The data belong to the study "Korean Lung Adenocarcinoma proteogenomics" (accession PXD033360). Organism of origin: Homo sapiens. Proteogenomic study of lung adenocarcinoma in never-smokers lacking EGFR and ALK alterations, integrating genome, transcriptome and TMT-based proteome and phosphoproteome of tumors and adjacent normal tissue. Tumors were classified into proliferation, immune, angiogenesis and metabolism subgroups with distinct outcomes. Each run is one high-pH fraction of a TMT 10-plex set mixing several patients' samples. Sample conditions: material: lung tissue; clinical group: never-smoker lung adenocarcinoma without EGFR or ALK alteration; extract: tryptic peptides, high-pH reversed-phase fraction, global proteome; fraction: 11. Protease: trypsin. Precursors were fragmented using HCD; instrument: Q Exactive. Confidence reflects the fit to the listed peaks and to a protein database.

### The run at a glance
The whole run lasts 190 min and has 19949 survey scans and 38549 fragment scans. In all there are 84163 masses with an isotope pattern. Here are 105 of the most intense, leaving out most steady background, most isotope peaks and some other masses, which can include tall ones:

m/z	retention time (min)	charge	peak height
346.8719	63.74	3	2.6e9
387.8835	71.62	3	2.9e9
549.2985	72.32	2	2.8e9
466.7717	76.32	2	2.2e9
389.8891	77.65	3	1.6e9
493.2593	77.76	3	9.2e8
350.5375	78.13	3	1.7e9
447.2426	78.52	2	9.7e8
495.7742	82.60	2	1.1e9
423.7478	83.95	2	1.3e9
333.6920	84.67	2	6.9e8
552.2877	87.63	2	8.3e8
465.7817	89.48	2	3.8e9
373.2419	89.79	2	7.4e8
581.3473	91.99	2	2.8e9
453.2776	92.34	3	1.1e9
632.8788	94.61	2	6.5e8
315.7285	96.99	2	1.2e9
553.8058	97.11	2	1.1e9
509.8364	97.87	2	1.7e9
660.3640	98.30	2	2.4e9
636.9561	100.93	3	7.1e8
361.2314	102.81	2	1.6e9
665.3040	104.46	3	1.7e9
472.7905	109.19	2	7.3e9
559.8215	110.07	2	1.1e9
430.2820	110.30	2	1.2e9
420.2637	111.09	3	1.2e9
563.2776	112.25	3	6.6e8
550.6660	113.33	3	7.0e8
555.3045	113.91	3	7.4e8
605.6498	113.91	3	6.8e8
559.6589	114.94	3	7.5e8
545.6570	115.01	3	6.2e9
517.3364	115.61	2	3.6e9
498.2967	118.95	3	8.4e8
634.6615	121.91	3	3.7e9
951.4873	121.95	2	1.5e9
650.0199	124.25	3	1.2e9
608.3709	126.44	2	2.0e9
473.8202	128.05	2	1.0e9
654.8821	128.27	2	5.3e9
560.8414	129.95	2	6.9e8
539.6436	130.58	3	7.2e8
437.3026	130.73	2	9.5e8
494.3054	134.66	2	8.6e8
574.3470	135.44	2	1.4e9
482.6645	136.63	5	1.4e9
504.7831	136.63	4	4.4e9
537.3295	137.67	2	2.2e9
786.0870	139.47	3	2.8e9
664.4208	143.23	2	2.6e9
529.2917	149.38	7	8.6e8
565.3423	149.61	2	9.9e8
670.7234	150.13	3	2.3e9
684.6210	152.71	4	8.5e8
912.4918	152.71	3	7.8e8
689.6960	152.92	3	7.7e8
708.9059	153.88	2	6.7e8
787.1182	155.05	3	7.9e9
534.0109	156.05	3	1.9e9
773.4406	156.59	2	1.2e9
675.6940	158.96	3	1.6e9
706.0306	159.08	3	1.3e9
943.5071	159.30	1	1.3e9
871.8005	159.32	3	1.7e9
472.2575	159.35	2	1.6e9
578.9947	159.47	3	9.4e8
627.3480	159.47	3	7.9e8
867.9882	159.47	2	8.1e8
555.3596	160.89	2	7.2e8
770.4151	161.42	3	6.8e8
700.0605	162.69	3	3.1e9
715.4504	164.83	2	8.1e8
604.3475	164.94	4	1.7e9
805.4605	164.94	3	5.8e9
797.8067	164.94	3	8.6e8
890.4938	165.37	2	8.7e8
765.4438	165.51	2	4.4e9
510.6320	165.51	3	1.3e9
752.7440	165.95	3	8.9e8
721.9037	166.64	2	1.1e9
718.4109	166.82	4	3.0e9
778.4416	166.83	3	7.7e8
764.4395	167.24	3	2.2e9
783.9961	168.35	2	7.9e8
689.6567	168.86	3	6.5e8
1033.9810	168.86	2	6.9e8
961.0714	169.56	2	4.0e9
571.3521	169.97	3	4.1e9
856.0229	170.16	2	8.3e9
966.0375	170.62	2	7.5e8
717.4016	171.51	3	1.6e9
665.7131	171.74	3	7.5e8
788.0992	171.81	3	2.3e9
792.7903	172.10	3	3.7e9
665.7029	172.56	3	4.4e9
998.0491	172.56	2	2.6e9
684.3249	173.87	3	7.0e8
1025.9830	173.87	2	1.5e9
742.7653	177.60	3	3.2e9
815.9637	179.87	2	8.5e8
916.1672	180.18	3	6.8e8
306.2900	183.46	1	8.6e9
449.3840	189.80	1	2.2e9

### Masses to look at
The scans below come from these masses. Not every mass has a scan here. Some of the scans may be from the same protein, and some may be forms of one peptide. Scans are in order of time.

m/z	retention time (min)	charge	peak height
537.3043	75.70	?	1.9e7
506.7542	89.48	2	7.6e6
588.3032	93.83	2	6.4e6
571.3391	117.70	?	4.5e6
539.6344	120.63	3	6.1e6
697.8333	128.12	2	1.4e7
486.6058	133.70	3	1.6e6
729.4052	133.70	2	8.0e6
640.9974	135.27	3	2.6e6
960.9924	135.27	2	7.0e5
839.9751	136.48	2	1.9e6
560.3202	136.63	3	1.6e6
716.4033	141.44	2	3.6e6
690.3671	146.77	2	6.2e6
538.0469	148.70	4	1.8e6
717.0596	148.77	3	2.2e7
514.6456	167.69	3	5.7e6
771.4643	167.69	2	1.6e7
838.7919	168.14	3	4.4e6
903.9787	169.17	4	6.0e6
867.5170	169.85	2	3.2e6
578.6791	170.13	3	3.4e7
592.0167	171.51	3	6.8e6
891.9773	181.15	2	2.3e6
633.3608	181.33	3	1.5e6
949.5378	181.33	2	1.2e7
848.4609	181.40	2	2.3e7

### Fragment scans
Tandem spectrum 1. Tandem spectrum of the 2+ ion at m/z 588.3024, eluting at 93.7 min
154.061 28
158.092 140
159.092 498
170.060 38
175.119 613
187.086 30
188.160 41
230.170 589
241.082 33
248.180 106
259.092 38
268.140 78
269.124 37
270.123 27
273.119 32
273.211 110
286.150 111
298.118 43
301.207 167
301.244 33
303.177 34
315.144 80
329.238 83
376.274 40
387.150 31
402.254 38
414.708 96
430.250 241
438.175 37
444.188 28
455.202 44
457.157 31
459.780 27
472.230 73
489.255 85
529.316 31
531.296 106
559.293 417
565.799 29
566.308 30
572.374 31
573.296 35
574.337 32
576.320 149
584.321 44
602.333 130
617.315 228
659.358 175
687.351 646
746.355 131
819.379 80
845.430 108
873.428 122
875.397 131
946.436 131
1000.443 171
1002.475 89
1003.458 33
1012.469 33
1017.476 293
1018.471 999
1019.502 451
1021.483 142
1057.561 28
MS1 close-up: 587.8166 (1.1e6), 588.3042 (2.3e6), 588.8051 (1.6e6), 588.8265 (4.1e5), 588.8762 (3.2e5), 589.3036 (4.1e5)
Peak annotations:
| m/z | ion |
|---|---|
| 175.119 | y1+ |
| 303.177 | y2+ |
| 489.255 | y3+ |
| 617.315 | y4+ |
| 746.355 | y5+ |
| 875.397 | y6+ |
| 301.207 | b1+ |
| 430.250 | b2+ |
| 559.293 | b3+ |
| 687.351 | b4+ |
| 873.428 | b5+ |
| 158.092 | y1-NH3+ |
| 286.150 | y2-NH3+ |
| 472.230 | y3-NH3+ |
| 273.211 | a1+ |
| 402.254 | a2+ |
| 531.296 | a3+ |
| 659.358 | a4+ |
| 845.430 | a5+ |
| 241.082 | internal-EE-H2O |
| 259.092 | internal-EE |
| 315.144 | internal-QW |
| 387.150 | internal-EEQ |
| 444.188 | internal-EQW |
| 159.092 | imm. W |
| 230.170 | whole tag |
Assignment: (+229.16)-AEEQWQR
Match probability: 99%
Close rivals: none found

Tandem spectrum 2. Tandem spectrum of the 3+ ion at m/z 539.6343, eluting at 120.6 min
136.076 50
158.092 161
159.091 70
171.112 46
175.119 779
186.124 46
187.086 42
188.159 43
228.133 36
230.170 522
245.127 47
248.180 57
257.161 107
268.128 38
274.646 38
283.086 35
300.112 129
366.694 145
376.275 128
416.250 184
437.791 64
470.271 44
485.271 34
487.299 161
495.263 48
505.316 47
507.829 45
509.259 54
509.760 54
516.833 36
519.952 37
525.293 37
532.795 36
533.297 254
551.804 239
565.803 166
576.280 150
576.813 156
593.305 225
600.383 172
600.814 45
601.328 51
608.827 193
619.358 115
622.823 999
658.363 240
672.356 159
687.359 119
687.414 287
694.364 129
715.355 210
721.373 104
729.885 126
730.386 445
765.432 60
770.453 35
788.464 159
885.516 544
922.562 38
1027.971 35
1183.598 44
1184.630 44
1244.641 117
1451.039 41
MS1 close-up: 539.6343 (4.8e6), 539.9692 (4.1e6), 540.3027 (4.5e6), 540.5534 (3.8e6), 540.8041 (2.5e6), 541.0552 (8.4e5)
Peak annotations:
| m/z | ion |
|---|---|
| 175.119 | y1+ |
| 487.299 | y4+ |
| 600.383 | y5+ |
| 687.414 | y6+ |
| 788.464 | y7+ |
| 885.516 | y8+ |
| 601.328 | y10++ |
| 416.250 | b1+ |
| 576.280 | b2+ |
| 366.694 | b3++ |
| 509.259 | b6++ |
| 565.803 | b7++ |
| 1244.641 | b8+ |
| 622.823 | b8++ |
| 672.356 | b9++ |
| 158.092 | y1-NH3+ |
| 257.161 | y2-NH3+ |
| 470.271 | y4-NH3+ |
| 770.453 | y7-H2O+ |
| 1184.630 | y10-NH3+ |
| 715.355 | b3-NH3+ |
| 228.133 | internal-LN |
| 159.091 | imm. W |
| 230.170 | whole tag |
| 509.760 | b6++ M+1 |
Assignment: (+229.16)-WC(+57.02)RPTSLNVVR
Match probability: 99%
Close rivals: none found

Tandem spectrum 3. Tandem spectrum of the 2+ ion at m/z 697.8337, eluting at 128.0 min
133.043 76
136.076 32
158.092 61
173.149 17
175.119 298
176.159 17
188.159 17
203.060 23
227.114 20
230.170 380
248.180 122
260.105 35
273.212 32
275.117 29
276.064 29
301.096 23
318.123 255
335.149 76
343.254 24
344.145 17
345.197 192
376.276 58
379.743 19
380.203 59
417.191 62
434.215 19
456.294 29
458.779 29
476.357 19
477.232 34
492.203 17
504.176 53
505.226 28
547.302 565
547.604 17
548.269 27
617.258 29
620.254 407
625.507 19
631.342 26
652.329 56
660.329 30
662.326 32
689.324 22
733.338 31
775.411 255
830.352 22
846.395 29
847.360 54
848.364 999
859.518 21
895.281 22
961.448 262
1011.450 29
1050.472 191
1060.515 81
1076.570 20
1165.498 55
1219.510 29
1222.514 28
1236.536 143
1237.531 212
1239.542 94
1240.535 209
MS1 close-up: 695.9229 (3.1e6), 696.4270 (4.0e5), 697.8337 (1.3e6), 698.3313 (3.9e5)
Peak annotations:
| m/z | ion |
|---|---|
| 175.119 | y1+ |
| 335.149 | y2+ |
| 434.215 | y3+ |
| 547.302 | y4+ |
| 662.326 | y5+ |
| 775.411 | y6+ |
| 1050.472 | y8+ |
| 345.197 | b1+ |
| 505.226 | b2+ |
| 620.254 | b3+ |
| 733.338 | b4+ |
| 848.364 | b5+ |
| 961.448 | b6+ |
| 1060.515 | b7+ |
| 158.092 | y1-NH3+ |
| 318.123 | y2-NH3+ |
| 417.191 | y3-NH3+ |
| 830.352 | b5-H2O+ |
| 477.232 | a2+ |
| 689.324 | parent-NH3++ |
| 260.105 | internal-VC(+57.02) |
| 276.064 | internal-C(+57.02)D |
| 344.145 | internal-DLD |
| 504.176 | internal-C(+57.02)DLD |
| 133.043 | imm. C(cam) |
| 230.170 | whole tag |
Assignment: (+229.16)-DC(+57.02)DLDIVC(+57.02)R
Match probability: 99%
Close rivals: none found

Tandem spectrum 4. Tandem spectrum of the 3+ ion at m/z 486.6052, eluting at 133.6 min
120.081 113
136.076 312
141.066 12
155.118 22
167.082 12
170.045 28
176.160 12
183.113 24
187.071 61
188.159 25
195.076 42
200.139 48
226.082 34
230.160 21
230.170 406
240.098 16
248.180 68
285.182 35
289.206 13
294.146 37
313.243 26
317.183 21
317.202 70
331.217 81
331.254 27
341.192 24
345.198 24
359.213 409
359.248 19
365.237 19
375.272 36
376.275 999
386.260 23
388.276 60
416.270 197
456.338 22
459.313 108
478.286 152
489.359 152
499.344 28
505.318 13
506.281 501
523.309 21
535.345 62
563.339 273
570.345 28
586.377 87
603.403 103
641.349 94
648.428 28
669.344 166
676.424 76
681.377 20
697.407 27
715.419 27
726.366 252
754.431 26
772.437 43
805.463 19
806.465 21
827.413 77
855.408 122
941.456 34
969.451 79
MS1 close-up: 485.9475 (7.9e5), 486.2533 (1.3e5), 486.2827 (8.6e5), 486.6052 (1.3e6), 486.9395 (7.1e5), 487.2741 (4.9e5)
Peak annotations:
| m/z | ion |
|---|---|
| 376.275 | y1+ |
| 489.359 | y2+ |
| 603.403 | y3+ |
| 359.213 | b1+ |
| 506.281 | b2+ |
| 669.344 | b3+ |
| 726.366 | b4+ |
| 855.408 | b5+ |
| 969.451 | b6+ |
| 359.248 | y1-NH3+ |
| 586.377 | y3-NH3+ |
| 715.419 | y4-NH3+ |
| 772.437 | y5-NH3+ |
| 331.217 | a1+ |
| 478.286 | a2+ |
| 641.349 | a3+ |
| 827.413 | a5+ |
| 941.456 | a6+ |
| 187.071 | internal-GE |
| 120.081 | imm. F |
| 136.076 | imm. Y |
| 230.170 | whole tag |
Assignment: (+229.16)-EFYGENIK(+229.16)
Match probability: 99%
Close rivals: none found

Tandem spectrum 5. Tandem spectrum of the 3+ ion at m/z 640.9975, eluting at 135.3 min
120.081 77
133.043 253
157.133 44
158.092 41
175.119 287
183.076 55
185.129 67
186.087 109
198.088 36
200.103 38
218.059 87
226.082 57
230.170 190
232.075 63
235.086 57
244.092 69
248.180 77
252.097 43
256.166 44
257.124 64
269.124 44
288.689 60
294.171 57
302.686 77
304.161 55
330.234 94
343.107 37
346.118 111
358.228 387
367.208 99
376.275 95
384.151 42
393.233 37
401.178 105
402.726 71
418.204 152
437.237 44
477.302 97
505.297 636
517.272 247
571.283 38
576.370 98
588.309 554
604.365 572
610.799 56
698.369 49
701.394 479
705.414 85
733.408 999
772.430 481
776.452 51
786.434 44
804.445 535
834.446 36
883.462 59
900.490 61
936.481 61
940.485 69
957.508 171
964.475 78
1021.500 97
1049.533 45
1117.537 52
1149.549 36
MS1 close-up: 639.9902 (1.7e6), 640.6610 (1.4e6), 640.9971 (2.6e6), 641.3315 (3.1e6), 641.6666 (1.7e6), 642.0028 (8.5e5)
Peak annotations:
| m/z | ion |
|---|---|
| 175.119 | y1+ |
| 304.161 | y2+ |
| 418.204 | y3+ |
| 517.272 | y4+ |
| 588.309 | y5+ |
| 701.394 | y6+ |
| 772.430 | y7+ |
| 900.490 | y8+ |
| 957.508 | y9+ |
| 1117.537 | y10+ |
| 358.228 | b1+ |
| 505.297 | b2+ |
| 604.365 | b3+ |
| 733.408 | b4+ |
| 804.445 | b5+ |
| 964.475 | b6+ |
| 1021.500 | b7+ |
| 1149.549 | b8+ |
| 158.092 | y1-NH3+ |
| 401.178 | y3-NH3+ |
| 571.283 | y5-NH3+ |
| 883.462 | y8-NH3+ |
| 940.485 | y9-NH3+ |
| 786.434 | b5-H2O+ |
| 330.234 | a1+ |
| 477.302 | a2+ |
| 576.370 | a3+ |
| 705.414 | a4+ |
| 776.452 | a5+ |
| 936.481 | a6+ |
| 157.133 | internal-AL-CO |
| 185.129 | internal-AL |
| 186.087 | internal-GQ |
| 200.103 | internal-QA |
| 218.059 | internal-C(+57.02)G |
| 226.082 | internal-NE-H2O |
| 232.075 | internal-AC(+57.02) |
| 244.092 | internal-NE |
| 256.166 | internal-ALA |
| 257.124 | internal-GQA |
| 346.118 | internal-C(+57.02)GQ |
| 120.081 | imm. F |
| 133.043 | imm. C(cam) |
| 230.170 | whole tag |
Assignment: (+229.16)-QFVEAC(+57.02)GQALAVNER
Match probability: 99%
Close rivals: none found

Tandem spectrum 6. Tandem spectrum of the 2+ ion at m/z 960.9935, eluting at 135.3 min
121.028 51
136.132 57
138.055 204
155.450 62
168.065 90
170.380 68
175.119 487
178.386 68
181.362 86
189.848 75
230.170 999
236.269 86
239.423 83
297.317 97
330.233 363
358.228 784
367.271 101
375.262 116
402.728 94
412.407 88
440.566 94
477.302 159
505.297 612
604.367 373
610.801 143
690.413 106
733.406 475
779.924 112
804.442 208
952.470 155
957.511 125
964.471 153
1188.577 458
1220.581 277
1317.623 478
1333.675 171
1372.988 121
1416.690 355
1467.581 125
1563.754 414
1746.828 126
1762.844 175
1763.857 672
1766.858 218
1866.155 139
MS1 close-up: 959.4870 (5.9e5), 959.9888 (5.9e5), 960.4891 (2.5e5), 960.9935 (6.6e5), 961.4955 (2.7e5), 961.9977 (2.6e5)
The same neutral mass as scan 5, at another charge and at about the same time. The peaks in common include that scan's b1+, b2+, b3+, b4+, b5+, b6+, y1+ and y9+.
Peak annotations:
| m/z | ion |
|---|---|
| 175.119 | y1+ |
| 957.511 | y9+ |
| 1188.577 | y11+ |
| 1317.623 | y12+ |
| 1416.690 | y13+ |
| 1563.754 | y14+ |
| 358.228 | b1+ |
| 505.297 | b2+ |
| 604.367 | b3+ |
| 733.406 | b4+ |
| 804.442 | b5+ |
| 964.471 | b6+ |
| 1220.581 | b9+ |
| 1333.675 | b10+ |
| 330.233 | a1+ |
| 477.302 | a2+ |
| 952.470 | parent-NH3++ |
| 230.170 | whole tag |
Assignment: (+229.16)-QFVEAC(+57.02)GQALAVNER
Match probability: 99%
Close rivals: none found

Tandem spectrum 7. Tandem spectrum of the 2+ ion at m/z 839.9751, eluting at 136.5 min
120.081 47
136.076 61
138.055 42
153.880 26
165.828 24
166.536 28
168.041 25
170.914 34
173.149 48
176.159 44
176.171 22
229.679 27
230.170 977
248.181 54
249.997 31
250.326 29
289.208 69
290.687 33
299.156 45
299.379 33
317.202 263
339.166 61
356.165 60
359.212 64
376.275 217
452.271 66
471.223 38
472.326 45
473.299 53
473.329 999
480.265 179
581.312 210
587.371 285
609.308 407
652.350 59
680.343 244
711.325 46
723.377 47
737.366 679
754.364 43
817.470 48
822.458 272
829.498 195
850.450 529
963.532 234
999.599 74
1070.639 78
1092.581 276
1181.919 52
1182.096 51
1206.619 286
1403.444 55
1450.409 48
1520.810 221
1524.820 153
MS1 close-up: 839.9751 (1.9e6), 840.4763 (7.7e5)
Peak annotations:
| m/z | ion |
|---|---|
| 376.275 | y1+ |
| 473.329 | y2+ |
| 587.371 | y3+ |
| 829.498 | y5+ |
| 999.599 | y7+ |
| 1070.639 | y8+ |
| 317.202 | b1+ |
| 480.265 | b2+ |
| 609.308 | b3+ |
| 680.343 | b4+ |
| 737.366 | b5+ |
| 850.450 | b6+ |
| 963.532 | b7+ |
| 1092.581 | b8+ |
| 1206.619 | b9+ |
| 289.208 | a1+ |
| 452.271 | a2+ |
| 581.312 | a3+ |
| 652.350 | a4+ |
| 822.458 | a6+ |
| 136.076 | imm. Y |
| 230.170 | whole tag |
Assignment: (+229.16)-SYEAGILENPK(+229.16)
Match probability: 99%
Close rivals: none found

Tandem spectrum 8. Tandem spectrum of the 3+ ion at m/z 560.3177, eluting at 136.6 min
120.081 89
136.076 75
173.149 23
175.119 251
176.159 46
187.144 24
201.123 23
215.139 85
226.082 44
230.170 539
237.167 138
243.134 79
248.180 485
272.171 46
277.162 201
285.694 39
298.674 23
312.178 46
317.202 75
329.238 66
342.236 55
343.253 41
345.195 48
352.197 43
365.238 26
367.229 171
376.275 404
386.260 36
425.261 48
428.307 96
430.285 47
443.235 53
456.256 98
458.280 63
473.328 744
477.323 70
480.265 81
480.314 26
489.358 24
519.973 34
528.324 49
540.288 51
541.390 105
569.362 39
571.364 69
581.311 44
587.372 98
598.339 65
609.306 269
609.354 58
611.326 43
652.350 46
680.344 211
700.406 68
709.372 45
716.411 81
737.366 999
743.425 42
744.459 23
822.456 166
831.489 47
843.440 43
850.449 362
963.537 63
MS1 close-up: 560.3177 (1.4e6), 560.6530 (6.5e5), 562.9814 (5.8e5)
The same neutral mass as scan 7, in a different charge state and at about the same time. Recurring here: scan 7's b3+, b4+, b5+, b6+, b7+, y1+, y2+ and y3+.
Peak annotations:
| m/z | ion |
|---|---|
| 376.275 | y1+ |
| 473.328 | y2+ |
| 237.167 | y2++ |
| 587.372 | y3+ |
| 716.411 | y4+ |
| 317.202 | b1+ |
| 480.265 | b2+ |
| 609.306 | b3+ |
| 680.344 | b4+ |
| 737.366 | b5+ |
| 850.449 | b6+ |
| 963.537 | b7+ |
| 569.362 | y3-H2O+ |
| 581.311 | a3+ |
| 652.350 | a4+ |
| 709.372 | a5+ |
| 822.456 | a6+ |
| 215.139 | internal-LE-CO |
| 243.134 | internal-LE |
| 136.076 | imm. Y |
| 230.170 | whole tag |
Assignment: (+229.16)-SYEAGILENPK(+229.16)
Match probability: 99%
Close rivals: none found

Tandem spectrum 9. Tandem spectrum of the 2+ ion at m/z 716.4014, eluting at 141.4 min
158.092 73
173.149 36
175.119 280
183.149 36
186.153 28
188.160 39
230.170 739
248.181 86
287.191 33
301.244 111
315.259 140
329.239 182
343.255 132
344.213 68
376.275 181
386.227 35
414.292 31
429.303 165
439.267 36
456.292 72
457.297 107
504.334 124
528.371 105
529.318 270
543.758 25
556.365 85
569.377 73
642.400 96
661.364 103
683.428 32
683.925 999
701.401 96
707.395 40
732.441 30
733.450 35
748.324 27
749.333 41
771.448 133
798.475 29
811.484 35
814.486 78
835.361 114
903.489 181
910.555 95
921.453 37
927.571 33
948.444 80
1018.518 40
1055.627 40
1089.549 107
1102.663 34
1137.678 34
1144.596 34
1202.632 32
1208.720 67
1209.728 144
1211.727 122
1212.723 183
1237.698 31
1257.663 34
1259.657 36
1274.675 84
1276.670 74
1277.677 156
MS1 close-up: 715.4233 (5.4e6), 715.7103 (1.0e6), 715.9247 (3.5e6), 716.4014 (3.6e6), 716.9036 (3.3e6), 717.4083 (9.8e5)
Peak annotations:
| m/z | ion |
|---|---|
| 175.119 | y1+ |
| 661.364 | y6+ |
| 903.489 | y8+ |
| 1018.518 | y9+ |
| 1089.549 | y10+ |
| 343.255 | b1+ |
| 414.292 | b2+ |
| 529.318 | b3+ |
| 642.400 | b4+ |
| 771.448 | b5+ |
| 1144.596 | b9+ |
| 158.092 | y1-NH3+ |
| 315.259 | a1+ |
| 707.395 | parent-H2O++ |
| 230.170 | whole tag |
Assignment: (+229.16)-LADIEQSTGIR
Match probability: 99%
Close rivals: none found
Further peaks fit a co-eluting peptide: (+229.16)-VVGSELIQK(+229.16) [z=2] - y1+ 376.275, y2+ 504.334, b5+ 701.401, b6+ 814.486, b7+ 927.571, b8+ 1055.627, y8+ 1102.663

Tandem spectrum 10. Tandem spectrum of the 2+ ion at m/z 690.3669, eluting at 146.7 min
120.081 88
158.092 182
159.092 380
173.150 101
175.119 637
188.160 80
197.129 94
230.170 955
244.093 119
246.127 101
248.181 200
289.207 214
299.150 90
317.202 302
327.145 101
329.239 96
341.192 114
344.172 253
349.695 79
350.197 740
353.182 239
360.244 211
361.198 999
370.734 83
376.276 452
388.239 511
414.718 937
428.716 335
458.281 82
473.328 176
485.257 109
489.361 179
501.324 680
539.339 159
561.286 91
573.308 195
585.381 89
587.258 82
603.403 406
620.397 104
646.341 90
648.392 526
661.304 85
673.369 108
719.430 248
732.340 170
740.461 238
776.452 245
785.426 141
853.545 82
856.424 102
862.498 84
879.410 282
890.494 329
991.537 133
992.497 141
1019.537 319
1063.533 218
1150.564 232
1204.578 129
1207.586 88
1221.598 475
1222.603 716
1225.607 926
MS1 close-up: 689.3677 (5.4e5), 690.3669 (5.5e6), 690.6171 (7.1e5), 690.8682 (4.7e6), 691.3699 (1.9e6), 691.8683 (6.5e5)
Peak annotations:
| m/z | ion |
|---|---|
| 175.119 | y1+ |
| 361.198 | y2+ |
| 661.304 | y5+ |
| 732.340 | y6+ |
| 879.410 | y7+ |
| 992.497 | y8+ |
| 1063.533 | y9+ |
| 317.202 | b1+ |
| 388.239 | b2+ |
| 501.324 | b3+ |
| 648.392 | b4+ |
| 719.430 | b5+ |
| 776.452 | b6+ |
| 890.494 | b7+ |
| 1019.537 | b8+ |
| 158.092 | y1-NH3+ |
| 344.172 | y2-NH3+ |
| 587.258 | y4-NH3+ |
| 289.207 | a1+ |
| 360.244 | a2+ |
| 473.328 | a3+ |
| 620.397 | a4+ |
| 862.498 | a7+ |
| 991.537 | a8+ |
| 244.093 | internal-NE |
| 120.081 | imm. F |
| 159.092 | imm. W |
| 230.170 | whole tag |
Assignment: (+229.16)-SALFAGNEWR
Match probability: 99%
Close rivals: none found

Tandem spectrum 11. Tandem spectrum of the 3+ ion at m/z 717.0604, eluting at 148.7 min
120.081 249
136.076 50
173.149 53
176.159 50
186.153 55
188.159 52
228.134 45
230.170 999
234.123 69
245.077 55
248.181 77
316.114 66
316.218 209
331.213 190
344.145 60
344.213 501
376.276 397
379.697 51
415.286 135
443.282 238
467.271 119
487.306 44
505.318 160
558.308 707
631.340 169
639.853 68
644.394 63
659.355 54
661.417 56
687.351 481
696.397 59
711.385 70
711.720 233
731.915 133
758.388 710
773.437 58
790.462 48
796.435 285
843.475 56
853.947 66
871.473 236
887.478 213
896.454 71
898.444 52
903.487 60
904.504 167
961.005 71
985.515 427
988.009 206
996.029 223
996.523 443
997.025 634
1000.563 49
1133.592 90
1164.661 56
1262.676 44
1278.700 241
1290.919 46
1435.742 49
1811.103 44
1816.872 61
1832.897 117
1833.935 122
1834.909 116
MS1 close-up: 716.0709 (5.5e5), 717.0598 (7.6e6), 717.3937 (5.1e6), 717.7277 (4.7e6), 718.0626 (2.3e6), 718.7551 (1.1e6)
Peak annotations:
| m/z | ion |
|---|---|
| 376.276 | y1+ |
| 505.318 | y2+ |
| 661.417 | y3+ |
| 331.213 | y3++ |
| 790.462 | y4+ |
| 904.504 | y5+ |
| 1164.661 | y7+ |
| 1278.700 | y8+ |
| 639.853 | y8++ |
| 696.397 | y9++ |
| 731.915 | y10++ |
| 796.435 | y11++ |
| 853.947 | y12++ |
| 903.487 | y13++ |
| 344.213 | b1+ |
| 443.282 | b2+ |
| 558.308 | b3+ |
| 687.351 | b4+ |
| 758.388 | b5+ |
| 871.473 | b6+ |
| 985.515 | b7+ |
| 487.306 | y2-H2O+ |
| 644.394 | y3-NH3+ |
| 773.437 | y4-NH3+ |
| 887.478 | y5-NH3+ |
| 1000.563 | y6-NH3+ |
| 631.340 | y8-NH3++ |
| 316.218 | a1+ |
| 415.286 | a2+ |
| 659.355 | a4+ |
| 843.475 | a6+ |
| 711.385 | parent-NH3+++ |
| 228.134 | internal-IN |
| 245.077 | internal-DE |
| 316.114 | internal-DEA |
| 344.145 | internal-VDE |
| 120.081 | imm. F |
| 230.170 | whole tag |
Assignment: (+229.16)-NVDEAINFINEREK(+229.16)
Match probability: 99%
Close rivals: none found

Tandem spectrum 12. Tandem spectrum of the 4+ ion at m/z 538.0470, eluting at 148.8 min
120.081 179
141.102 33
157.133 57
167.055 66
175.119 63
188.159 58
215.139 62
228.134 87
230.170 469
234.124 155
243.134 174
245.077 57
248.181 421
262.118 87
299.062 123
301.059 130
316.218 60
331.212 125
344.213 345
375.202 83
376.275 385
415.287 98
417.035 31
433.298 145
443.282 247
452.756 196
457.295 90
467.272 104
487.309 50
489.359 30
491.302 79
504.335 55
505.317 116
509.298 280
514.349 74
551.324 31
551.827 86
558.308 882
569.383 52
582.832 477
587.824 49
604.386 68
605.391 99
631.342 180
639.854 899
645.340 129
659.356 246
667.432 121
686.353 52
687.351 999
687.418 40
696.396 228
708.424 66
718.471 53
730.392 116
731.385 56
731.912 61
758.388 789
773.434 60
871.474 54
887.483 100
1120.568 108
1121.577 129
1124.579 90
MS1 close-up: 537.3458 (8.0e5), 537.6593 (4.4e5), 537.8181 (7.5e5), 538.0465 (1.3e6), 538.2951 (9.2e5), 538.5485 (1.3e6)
Same neutral mass as scan 11, at another charge and at about the same time. The peaks in common include scan 11's b5+, b6+, y1+, y2+, y3++, y8++, y9++ and y10++.
Peak annotations:
| m/z | ion |
|---|---|
| 376.275 | y1+ |
| 505.317 | y2+ |
| 331.212 | y3++ |
| 452.756 | y5++ |
| 509.298 | y6++ |
| 582.832 | y7++ |
| 639.854 | y8++ |
| 696.396 | y9++ |
| 731.912 | y10++ |
| 344.213 | b1+ |
| 443.282 | b2+ |
| 558.308 | b3+ |
| 687.351 | b4+ |
| 758.388 | b5+ |
| 871.474 | b6+ |
| 487.309 | y2-H2O+ |
| 773.434 | y4-NH3+ |
| 887.483 | y5-NH3+ |
| 631.342 | y8-NH3++ |
| 316.218 | a1+ |
| 415.287 | a2+ |
| 659.356 | a4+ |
| 730.392 | a5+ |
| 228.134 | internal-IN |
| 234.124 | internal-NF-CO |
| 245.077 | internal-DE |
| 262.118 | internal-NF |
| 375.202 | internal-INF |
| 120.081 | imm. F |
| 230.170 | whole tag |
Assignment: (+229.16)-NVDEAINFINEREK(+229.16)
Match probability: 99%
Close rivals: none found

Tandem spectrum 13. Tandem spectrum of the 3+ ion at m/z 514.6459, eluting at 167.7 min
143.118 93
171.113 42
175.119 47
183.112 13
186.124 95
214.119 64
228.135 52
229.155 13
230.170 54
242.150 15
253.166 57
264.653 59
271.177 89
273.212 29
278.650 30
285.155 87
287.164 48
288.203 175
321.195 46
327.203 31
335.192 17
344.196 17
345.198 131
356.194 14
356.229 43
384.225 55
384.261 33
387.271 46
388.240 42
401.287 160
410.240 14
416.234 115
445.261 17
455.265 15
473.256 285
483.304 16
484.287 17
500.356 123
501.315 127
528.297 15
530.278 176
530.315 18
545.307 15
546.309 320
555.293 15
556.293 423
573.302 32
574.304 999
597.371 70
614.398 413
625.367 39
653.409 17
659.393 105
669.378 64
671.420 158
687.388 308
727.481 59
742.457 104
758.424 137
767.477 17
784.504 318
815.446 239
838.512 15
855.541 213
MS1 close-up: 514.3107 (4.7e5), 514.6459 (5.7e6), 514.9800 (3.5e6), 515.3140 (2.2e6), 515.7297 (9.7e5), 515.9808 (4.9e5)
Peak annotations:
| m/z | ion |
|---|---|
| 288.203 | y2+ |
| 401.287 | y3+ |
| 500.356 | y4+ |
| 614.398 | y5+ |
| 727.481 | y6+ |
| 784.504 | y7+ |
| 855.541 | y8+ |
| 345.198 | b1+ |
| 416.234 | b2+ |
| 473.256 | b3+ |
| 574.304 | b4+ |
| 687.388 | b5+ |
| 758.424 | b6+ |
| 815.446 | b7+ |
| 271.177 | y2-NH3+ |
| 384.261 | y3-NH3+ |
| 597.371 | y5-NH3+ |
| 767.477 | y7-NH3+ |
| 838.512 | y8-NH3+ |
| 556.293 | b4-H2O+ |
| 669.378 | b5-H2O+ |
| 388.240 | a2+ |
| 445.261 | a3+ |
| 546.309 | a4+ |
| 659.393 | a5+ |
| 143.118 | internal-GL-CO |
| 171.113 | internal-GL |
| 186.124 | internal-NV-CO |
| 214.119 | internal-NV |
| 228.135 | internal-LN |
| 242.150 | internal-IAG |
| 285.155 | internal-GLN |
| 327.203 | internal-LNV |
| 356.194 | internal-AGLN |
| 384.225 | internal-GLNV |
| 483.304 | internal-NVLR |
| 230.170 | whole tag |
Assignment: (+229.16)-DAGTIAGLNVLRI
Match probability: 99%
Close rivals: none found

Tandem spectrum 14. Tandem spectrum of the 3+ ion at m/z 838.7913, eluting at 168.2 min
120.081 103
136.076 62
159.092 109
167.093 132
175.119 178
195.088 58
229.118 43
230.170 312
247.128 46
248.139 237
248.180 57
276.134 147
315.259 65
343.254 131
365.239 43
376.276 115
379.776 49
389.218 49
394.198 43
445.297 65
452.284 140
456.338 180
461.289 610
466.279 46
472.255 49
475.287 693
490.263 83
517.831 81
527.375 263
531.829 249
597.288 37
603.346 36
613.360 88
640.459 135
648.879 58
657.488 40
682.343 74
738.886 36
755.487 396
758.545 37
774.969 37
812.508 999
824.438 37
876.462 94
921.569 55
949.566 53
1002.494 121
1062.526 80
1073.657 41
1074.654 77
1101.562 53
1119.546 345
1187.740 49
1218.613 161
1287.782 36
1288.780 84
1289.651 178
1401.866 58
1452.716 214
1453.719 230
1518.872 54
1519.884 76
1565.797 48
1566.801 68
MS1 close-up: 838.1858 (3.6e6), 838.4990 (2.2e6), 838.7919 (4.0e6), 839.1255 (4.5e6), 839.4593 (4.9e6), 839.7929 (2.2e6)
Peak annotations:
| m/z | ion |
|---|---|
| 175.119 | y1+ |
| 490.263 | y4+ |
| 603.346 | y5+ |
| 876.462 | y7+ |
| 1062.526 | y9+ |
| 1119.546 | y10+ |
| 1218.613 | y11+ |
| 1289.651 | y12+ |
| 1452.716 | y13+ |
| 1565.797 | y14+ |
| 343.254 | b1+ |
| 456.338 | b2+ |
| 527.375 | b3+ |
| 640.459 | b4+ |
| 755.487 | b5+ |
| 812.508 | b6+ |
| 949.566 | b7+ |
| 475.287 | b7++ |
| 531.829 | b8++ |
| 613.360 | b9++ |
| 648.879 | b10++ |
| 472.255 | y4-H2O+ |
| 466.279 | b7-H2O++ |
| 315.259 | a1+ |
| 921.569 | a7+ |
| 167.093 | internal-GH-CO |
| 195.088 | internal-GH |
| 229.118 | internal-LD |
| 136.076 | imm. Y |
| 230.170 | whole tag |
| 1453.719 | y13+ M+1 |
| 1566.801 | y14+ M+1 |
Assignment: (+229.16)-LLALDGHLYAVGGEC(+57.02)LLSVER
Match probability: 99%
Close rivals: none found

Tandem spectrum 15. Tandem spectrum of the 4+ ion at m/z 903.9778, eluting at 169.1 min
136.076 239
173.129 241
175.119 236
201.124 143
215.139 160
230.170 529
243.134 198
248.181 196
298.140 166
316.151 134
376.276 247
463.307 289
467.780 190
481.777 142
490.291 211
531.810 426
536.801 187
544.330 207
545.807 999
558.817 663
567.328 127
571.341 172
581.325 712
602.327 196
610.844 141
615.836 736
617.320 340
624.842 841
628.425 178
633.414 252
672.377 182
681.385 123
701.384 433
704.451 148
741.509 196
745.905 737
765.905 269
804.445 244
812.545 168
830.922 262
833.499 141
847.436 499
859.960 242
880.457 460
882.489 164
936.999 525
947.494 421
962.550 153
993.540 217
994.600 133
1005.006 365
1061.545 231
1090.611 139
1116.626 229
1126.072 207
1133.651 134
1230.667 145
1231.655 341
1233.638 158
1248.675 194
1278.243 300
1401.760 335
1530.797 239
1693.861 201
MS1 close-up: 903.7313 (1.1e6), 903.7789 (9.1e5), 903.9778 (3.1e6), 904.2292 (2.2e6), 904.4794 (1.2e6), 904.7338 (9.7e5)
Peak annotations:
| m/z | ion |
|---|---|
| 175.119 | y1+ |
| 962.550 | b7+ |
| 481.777 | b7++ |
| 1090.611 | b8+ |
| 545.807 | b8++ |
| 581.325 | b9++ |
| 1248.675 | b10+ |
| 624.842 | b10++ |
| 681.385 | b11++ |
| 745.905 | b12++ |
| 859.960 | b14++ |
| 536.801 | b8-H2O++ |
| 1230.667 | b10-H2O+ |
| 1231.655 | b10-NH3+ |
| 615.836 | b10-H2O++ |
| 672.377 | b11-H2O++ |
| 1126.072 | b19-NH3++ |
| 298.140 | internal-IDS-H2O |
| 316.151 | internal-IDS |
| 136.076 | imm. Y |
| 230.170 | whole tag |
Assignment: (+229.16)-RTLSSSTQASIEIDSLYEGIDFYTSITRAR picked at isotope +3
Match probability: 90%
Close rivals: none found

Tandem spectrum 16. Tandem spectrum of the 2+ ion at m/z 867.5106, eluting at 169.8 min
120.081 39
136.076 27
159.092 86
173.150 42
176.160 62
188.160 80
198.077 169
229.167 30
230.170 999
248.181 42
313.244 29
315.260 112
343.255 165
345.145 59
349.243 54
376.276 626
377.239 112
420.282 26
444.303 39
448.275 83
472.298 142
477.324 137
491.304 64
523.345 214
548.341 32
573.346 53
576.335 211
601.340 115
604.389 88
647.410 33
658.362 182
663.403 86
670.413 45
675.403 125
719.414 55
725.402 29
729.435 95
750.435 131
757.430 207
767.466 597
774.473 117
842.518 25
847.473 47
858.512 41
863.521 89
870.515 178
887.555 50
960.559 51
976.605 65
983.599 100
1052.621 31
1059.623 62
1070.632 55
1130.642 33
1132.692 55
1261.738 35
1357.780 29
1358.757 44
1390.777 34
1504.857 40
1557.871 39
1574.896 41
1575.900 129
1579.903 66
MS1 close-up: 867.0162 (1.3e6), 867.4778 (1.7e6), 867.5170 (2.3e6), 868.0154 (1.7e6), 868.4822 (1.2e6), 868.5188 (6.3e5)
Peak annotations:
| m/z | ion |
|---|---|
| 376.276 | y1+ |
| 491.304 | y2+ |
| 604.389 | y3+ |
| 719.414 | y4+ |
| 847.473 | y5+ |
| 960.559 | y6+ |
| 1059.623 | y7+ |
| 1357.780 | y10+ |
| 377.239 | b1+ |
| 448.275 | b2+ |
| 576.335 | b3+ |
| 675.403 | b4+ |
| 774.473 | b5+ |
| 887.555 | b6+ |
| 1130.642 | b8+ |
| 1358.757 | b10+ |
| 349.243 | a1+ |
| 420.282 | a2+ |
| 548.341 | a3+ |
| 647.410 | a4+ |
| 858.512 | parent-H2O++ |
| 120.081 | imm. F |
| 230.170 | whole tag |
Assignment: (+229.16)-FAQVVLQDLDK(+229.16)
Match probability: 99%
Close rivals: none found
Further peaks fit a co-eluting peptide: (+229.16)-LEEGVLLSWTK(+229.16) [z=2] - b2+ 472.298, y2+ 477.324, b3+ 601.340, b4+ 658.362, y3+ 663.403, y4+ 750.435, b5+ 757.430, y5+ 863.521, b6+ 870.515, y6+ 976.605, b7+ 983.599, b8+ 1070.632, y8+ 1132.692, y9+ 1261.738, y10+ 1390.777

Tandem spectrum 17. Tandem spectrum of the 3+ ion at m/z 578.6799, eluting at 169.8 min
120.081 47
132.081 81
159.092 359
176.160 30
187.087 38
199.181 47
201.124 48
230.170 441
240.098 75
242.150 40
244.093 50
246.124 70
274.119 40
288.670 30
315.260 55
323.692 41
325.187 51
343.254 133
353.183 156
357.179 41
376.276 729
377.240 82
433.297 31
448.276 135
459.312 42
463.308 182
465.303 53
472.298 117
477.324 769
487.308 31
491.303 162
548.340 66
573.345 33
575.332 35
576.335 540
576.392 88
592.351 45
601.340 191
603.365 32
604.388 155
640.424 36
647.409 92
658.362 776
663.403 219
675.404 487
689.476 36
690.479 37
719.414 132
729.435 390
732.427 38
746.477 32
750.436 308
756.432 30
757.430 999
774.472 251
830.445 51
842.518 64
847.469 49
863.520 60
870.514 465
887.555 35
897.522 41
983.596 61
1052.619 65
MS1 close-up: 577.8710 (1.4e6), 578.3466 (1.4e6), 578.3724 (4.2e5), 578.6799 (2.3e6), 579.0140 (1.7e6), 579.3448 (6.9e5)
Same neutral mass as scan 16, at another charge and at about the same time. Recurring here: scan 16's b4+, b5+, b6+, y1+, y2+, y3+, y4+ and y5+.
Peak annotations:
| m/z | ion |
|---|---|
| 376.276 | y1+ |
| 491.303 | y2+ |
| 604.388 | y3+ |
| 719.414 | y4+ |
| 847.469 | y5+ |
| 377.240 | b1+ |
| 448.276 | b2+ |
| 576.335 | b3+ |
| 675.404 | b4+ |
| 774.472 | b5+ |
| 887.555 | b6+ |
| 830.445 | y5-NH3+ |
| 548.340 | a3+ |
| 647.409 | a4+ |
| 746.477 | a5+ |
| 242.150 | internal-LQ |
| 244.093 | internal-QD |
| 357.179 | internal-LQD |
| 120.081 | imm. F |
| 230.170 | whole tag |
Assignment: (+229.16)-FAQVVLQDLDK(+229.16)
Match probability: 99%
Close rivals: none found
Further peaks fit a co-eluting peptide: (+229.16)-LEEGVLLSWTK(+229.16) [z=3] - b2+ 472.298, y2+ 477.324, b3+ 601.340, b4+ 658.362, y3+ 663.403, y4+ 750.436, b5+ 757.430, y5+ 863.520, b6+ 870.514, b7+ 983.596

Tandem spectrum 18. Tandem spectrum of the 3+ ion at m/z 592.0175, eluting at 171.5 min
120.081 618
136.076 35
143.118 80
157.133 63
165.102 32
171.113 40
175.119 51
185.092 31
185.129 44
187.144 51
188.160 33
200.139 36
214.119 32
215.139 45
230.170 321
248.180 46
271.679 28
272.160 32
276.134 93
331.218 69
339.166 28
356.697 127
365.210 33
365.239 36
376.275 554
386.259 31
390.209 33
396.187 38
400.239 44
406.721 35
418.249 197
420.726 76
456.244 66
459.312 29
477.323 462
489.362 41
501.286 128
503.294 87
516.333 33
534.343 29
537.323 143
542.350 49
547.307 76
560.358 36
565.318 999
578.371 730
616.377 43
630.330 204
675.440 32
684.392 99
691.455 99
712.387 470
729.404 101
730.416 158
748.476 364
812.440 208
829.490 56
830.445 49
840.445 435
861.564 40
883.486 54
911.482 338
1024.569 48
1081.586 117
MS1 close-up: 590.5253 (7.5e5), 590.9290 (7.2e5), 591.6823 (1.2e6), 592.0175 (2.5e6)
Peak annotations: nothing assigned
Assignment: no reliable match
Several fragments fit a peptide of similar m/z: (+229.16)-TSFFQALGITTK(+229.16) [z=3] - y1+ 376.275, b2+ 418.249, y2+ 477.323, b3+ 565.318, y3+ 578.371, y4+ 691.455, b4+ 712.387, y5+ 748.476, b5+ 840.445, y6+ 861.564, b6+ 911.482, b7+ 1024.569, b8+ 1081.586

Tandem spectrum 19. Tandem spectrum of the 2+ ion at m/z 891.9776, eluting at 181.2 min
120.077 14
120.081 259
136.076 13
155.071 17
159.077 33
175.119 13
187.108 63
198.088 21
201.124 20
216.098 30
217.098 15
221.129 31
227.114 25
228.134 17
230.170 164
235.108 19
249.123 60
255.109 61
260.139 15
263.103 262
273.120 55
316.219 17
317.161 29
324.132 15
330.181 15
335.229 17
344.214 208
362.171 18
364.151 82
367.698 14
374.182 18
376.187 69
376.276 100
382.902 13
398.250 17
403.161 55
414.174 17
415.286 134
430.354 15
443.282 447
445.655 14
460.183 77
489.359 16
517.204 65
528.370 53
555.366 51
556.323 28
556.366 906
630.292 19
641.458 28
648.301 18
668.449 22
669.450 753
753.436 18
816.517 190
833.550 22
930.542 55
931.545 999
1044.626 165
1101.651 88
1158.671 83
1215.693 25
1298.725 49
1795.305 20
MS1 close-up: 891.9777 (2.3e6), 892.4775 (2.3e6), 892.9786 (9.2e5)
Peak annotations:
| m/z | ion |
|---|---|
| 344.214 | b1+ |
| 443.282 | b2+ |
| 556.366 | b3+ |
| 669.450 | b4+ |
| 816.517 | b5+ |
| 931.545 | b6+ |
| 1044.626 | b7+ |
| 1101.651 | b8+ |
| 1158.671 | b9+ |
| 1215.693 | b10+ |
| 187.108 | y2-H2O+ |
| 1298.725 | b11-H2O+ |
| 316.219 | a1+ |
| 415.286 | a2+ |
| 528.370 | a3+ |
| 641.458 | a4+ |
| 159.077 | internal-GT |
| 198.088 | internal-GGT-H2O |
| 216.098 | internal-GGT |
| 221.129 | internal-TF-CO |
| 228.134 | internal-LGG |
| 235.108 | internal-FD-CO |
| 249.123 | internal-TF |
| 263.103 | internal-FD |
| 273.120 | internal-GGGT |
| 362.171 | internal-FDV |
| 364.151 | internal-TFD |
| 376.187 | internal-IFD |
| 120.081 | imm. F |
| 230.170 | whole tag |
Assignment: (+229.16)-NVLIFDLGGGTFDVS
Match probability: 99%
Close rivals: none found

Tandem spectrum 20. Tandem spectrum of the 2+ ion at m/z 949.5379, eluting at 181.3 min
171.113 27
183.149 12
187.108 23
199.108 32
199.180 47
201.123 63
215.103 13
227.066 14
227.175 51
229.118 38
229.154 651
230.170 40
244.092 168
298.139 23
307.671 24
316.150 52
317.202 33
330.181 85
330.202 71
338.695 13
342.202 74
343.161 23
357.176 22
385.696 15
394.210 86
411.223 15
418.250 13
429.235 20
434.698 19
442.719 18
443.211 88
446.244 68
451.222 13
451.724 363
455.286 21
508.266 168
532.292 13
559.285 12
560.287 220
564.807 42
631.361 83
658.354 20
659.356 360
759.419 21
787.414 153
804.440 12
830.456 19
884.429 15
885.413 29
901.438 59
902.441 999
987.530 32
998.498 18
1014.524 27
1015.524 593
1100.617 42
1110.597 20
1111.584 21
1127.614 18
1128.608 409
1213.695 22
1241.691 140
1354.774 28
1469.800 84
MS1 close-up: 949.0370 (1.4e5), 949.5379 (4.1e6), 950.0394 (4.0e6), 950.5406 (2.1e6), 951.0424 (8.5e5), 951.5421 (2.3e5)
Peak annotations:
| m/z | ion |
|---|---|
| 229.154 | y2+ |
| 330.202 | y3+ |
| 317.202 | b1+ |
| 446.244 | b2+ |
| 560.287 | b3+ |
| 659.356 | b4+ |
| 787.414 | b5+ |
| 902.441 | b6+ |
| 1015.524 | b7+ |
| 1128.608 | b8+ |
| 1241.691 | b9+ |
| 1354.774 | b10+ |
| 1469.800 | b11+ |
| 884.429 | b6-H2O+ |
| 885.413 | b6-NH3+ |
| 998.498 | b7-NH3+ |
| 1110.597 | b8-H2O+ |
| 1111.584 | b8-NH3+ |
| 418.250 | a2+ |
| 532.292 | a3+ |
| 631.361 | a4+ |
| 759.419 | a5+ |
| 987.530 | a7+ |
| 1100.617 | a8+ |
| 1213.695 | a9+ |
| 171.113 | internal-TP-CO |
| 187.108 | internal-DV-CO |
| 199.108 | internal-TP |
| 199.180 | internal-LL-CO |
| 201.123 | internal-VT |
| 215.103 | internal-DV |
| 227.175 | internal-LL |
| 229.118 | internal-DL |
| 244.092 | internal-EN |
| 298.139 | internal-DVT-H2O |
| 316.150 | internal-DVT |
| 342.202 | internal-DLL |
| 343.161 | internal-ENV |
| 357.176 | internal-QDL |
| 429.235 | internal-LDVT |
| 455.286 | internal-DLLL |
| 230.170 | whole tag |
Assignment: (+229.16)-SENVQDLLLLDVTPL
Match probability: 99%
Close rivals: none found

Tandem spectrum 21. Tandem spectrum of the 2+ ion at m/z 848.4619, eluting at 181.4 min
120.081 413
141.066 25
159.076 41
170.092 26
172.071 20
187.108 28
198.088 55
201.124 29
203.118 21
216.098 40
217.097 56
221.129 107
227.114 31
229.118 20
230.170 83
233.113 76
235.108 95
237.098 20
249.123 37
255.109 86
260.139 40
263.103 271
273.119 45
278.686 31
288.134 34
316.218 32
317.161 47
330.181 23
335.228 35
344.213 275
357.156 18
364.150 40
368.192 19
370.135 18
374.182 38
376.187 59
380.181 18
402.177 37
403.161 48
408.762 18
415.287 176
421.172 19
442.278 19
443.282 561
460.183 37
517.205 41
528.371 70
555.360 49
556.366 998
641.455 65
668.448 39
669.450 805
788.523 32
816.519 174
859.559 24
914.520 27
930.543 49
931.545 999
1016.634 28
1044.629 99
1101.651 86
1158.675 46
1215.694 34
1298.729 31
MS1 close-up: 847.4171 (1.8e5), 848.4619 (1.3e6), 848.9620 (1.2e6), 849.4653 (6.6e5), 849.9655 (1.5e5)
Relative to scan 19, this peptide measures about 87.03 Da lighter. Shared peaks include that scan's b3+, b4+, b5+, b6+, b7+, b8+, b9+ and b10+.
Peak annotations:
| m/z | ion |
|---|---|
| 233.113 | y2+ |
| 380.181 | y3+ |
| 344.213 | b1+ |
| 443.282 | b2+ |
| 556.366 | b3+ |
| 669.450 | b4+ |
| 816.519 | b5+ |
| 931.545 | b6+ |
| 1044.629 | b7+ |
| 1101.651 | b8+ |
| 1158.675 | b9+ |
| 1215.694 | b10+ |
| 914.520 | b6-NH3+ |
| 1298.729 | b11-H2O+ |
| 316.218 | a1+ |
| 415.287 | a2+ |
| 528.371 | a3+ |
| 641.455 | a4+ |
| 788.523 | a5+ |
| 1016.634 | a7+ |
| 141.066 | internal-GT-H2O |
| 159.076 | internal-GT |
| 172.071 | internal-GGG |
| 198.088 | internal-GGT-H2O |
| 201.124 | internal-DL-CO |
| 216.098 | internal-GGT |
| 221.129 | internal-TF-CO |
| 229.118 | internal-DL |
| 235.108 | internal-FD-CO |
| 249.123 | internal-TF |
| 263.103 | internal-FD |
| 273.119 | internal-GGGT |
| 364.150 | internal-TFD |
| 376.187 | internal-IFD |
| 421.172 | internal-GTFD |
| 120.081 | imm. F |
| 230.170 | whole tag |
Assignment: (+229.16)-NVLIFDLGGGTFDV
Match probability: 99%
Close rivals: none found

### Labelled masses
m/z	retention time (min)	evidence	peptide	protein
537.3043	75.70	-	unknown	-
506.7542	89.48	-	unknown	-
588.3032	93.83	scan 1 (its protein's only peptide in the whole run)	(+229.16)-AEEQWQR	ATP8B1 (rests on one peptide)
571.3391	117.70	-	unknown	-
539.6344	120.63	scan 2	(+229.16)-WC(+57.02)RPTSLNVVR	EIF2B5
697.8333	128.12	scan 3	(+229.16)-DC(+57.02)DLDIVC(+57.02)R	ALDH3A2
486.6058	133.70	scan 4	(+229.16)-EFYGENIK(+229.16)	ALDH3A2
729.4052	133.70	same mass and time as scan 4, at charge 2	(+229.16)-EFYGENIK(+229.16)	ALDH3A2
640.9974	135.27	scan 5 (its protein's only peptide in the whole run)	(+229.16)-QFVEAC(+57.02)GQALAVNER	DOCK9 (rests on one peptide)
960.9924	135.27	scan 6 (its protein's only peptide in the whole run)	(+229.16)-QFVEAC(+57.02)GQALAVNER	DOCK9 (rests on one peptide)
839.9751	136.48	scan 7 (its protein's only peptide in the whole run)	(+229.16)-SYEAGILENPK(+229.16)	ASS1 (rests on one peptide)
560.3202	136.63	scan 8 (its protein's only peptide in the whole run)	(+229.16)-SYEAGILENPK(+229.16)	ASS1 (rests on one peptide)
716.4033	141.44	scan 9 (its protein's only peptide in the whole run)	(+229.16)-LADIEQSTGIR	MTR (rests on one peptide)
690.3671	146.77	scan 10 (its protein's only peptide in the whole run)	(+229.16)-SALFAGNEWR	TRIM29 (rests on one peptide)
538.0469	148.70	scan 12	(+229.16)-NVDEAINFINEREK(+229.16)	ALDH3A2
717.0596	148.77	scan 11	(+229.16)-NVDEAINFINEREK(+229.16)	ALDH3A2
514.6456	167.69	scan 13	(+229.16)-DAGTIAGLNVLRI	HSPA8
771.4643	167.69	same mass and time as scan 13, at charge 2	(+229.16)-DAGTIAGLNVLRI	HSPA8
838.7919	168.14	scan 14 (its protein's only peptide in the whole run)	(+229.16)-LLALDGHLYAVGGEC(+57.02)LLSVER	KBTBD11 (rests on one peptide)
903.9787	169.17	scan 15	(+229.16)-RTLSSSTQASIEIDSLYEGIDFYTSITRAR picked at isotope +3	HSPA8
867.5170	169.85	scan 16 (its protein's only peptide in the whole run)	(+229.16)-FAQVVLQDLDK(+229.16)	HSPA14 (rests on one peptide)
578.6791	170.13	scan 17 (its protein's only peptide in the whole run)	(+229.16)-FAQVVLQDLDK(+229.16)	HSPA14 (rests on one peptide)
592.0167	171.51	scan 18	unknown	-
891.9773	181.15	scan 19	(+229.16)-NVLIFDLGGGTFDVS	HSPA8 (or a close relative)
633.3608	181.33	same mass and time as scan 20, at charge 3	(+229.16)-SENVQDLLLLDVTPL	HSPA8 (or a close relative)
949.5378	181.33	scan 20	(+229.16)-SENVQDLLLLDVTPL	HSPA8 (or a close relative)
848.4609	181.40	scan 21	(+229.16)-NVLIFDLGGGTFDV	HSPA8 (or a close relative)

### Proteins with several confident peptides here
- Scans 3, 4, 11 and 12: 3 peptides of Aldehyde dehydrogenase family 3 member A2 (ALDH3A2, P51648). These scans cover residues 219-227, 267-274 and 344-357 of its 485 residues.
- Scans 13, 15, 19, 20 and 21: 5 peptides of Heat shock cognate 71 kDa protein (HSPA8, P11142). These scans cover residues 160-172, 194-208, 272-301 and 385-399 of its 646 residues. 3 of the peptides could also come from a close relative.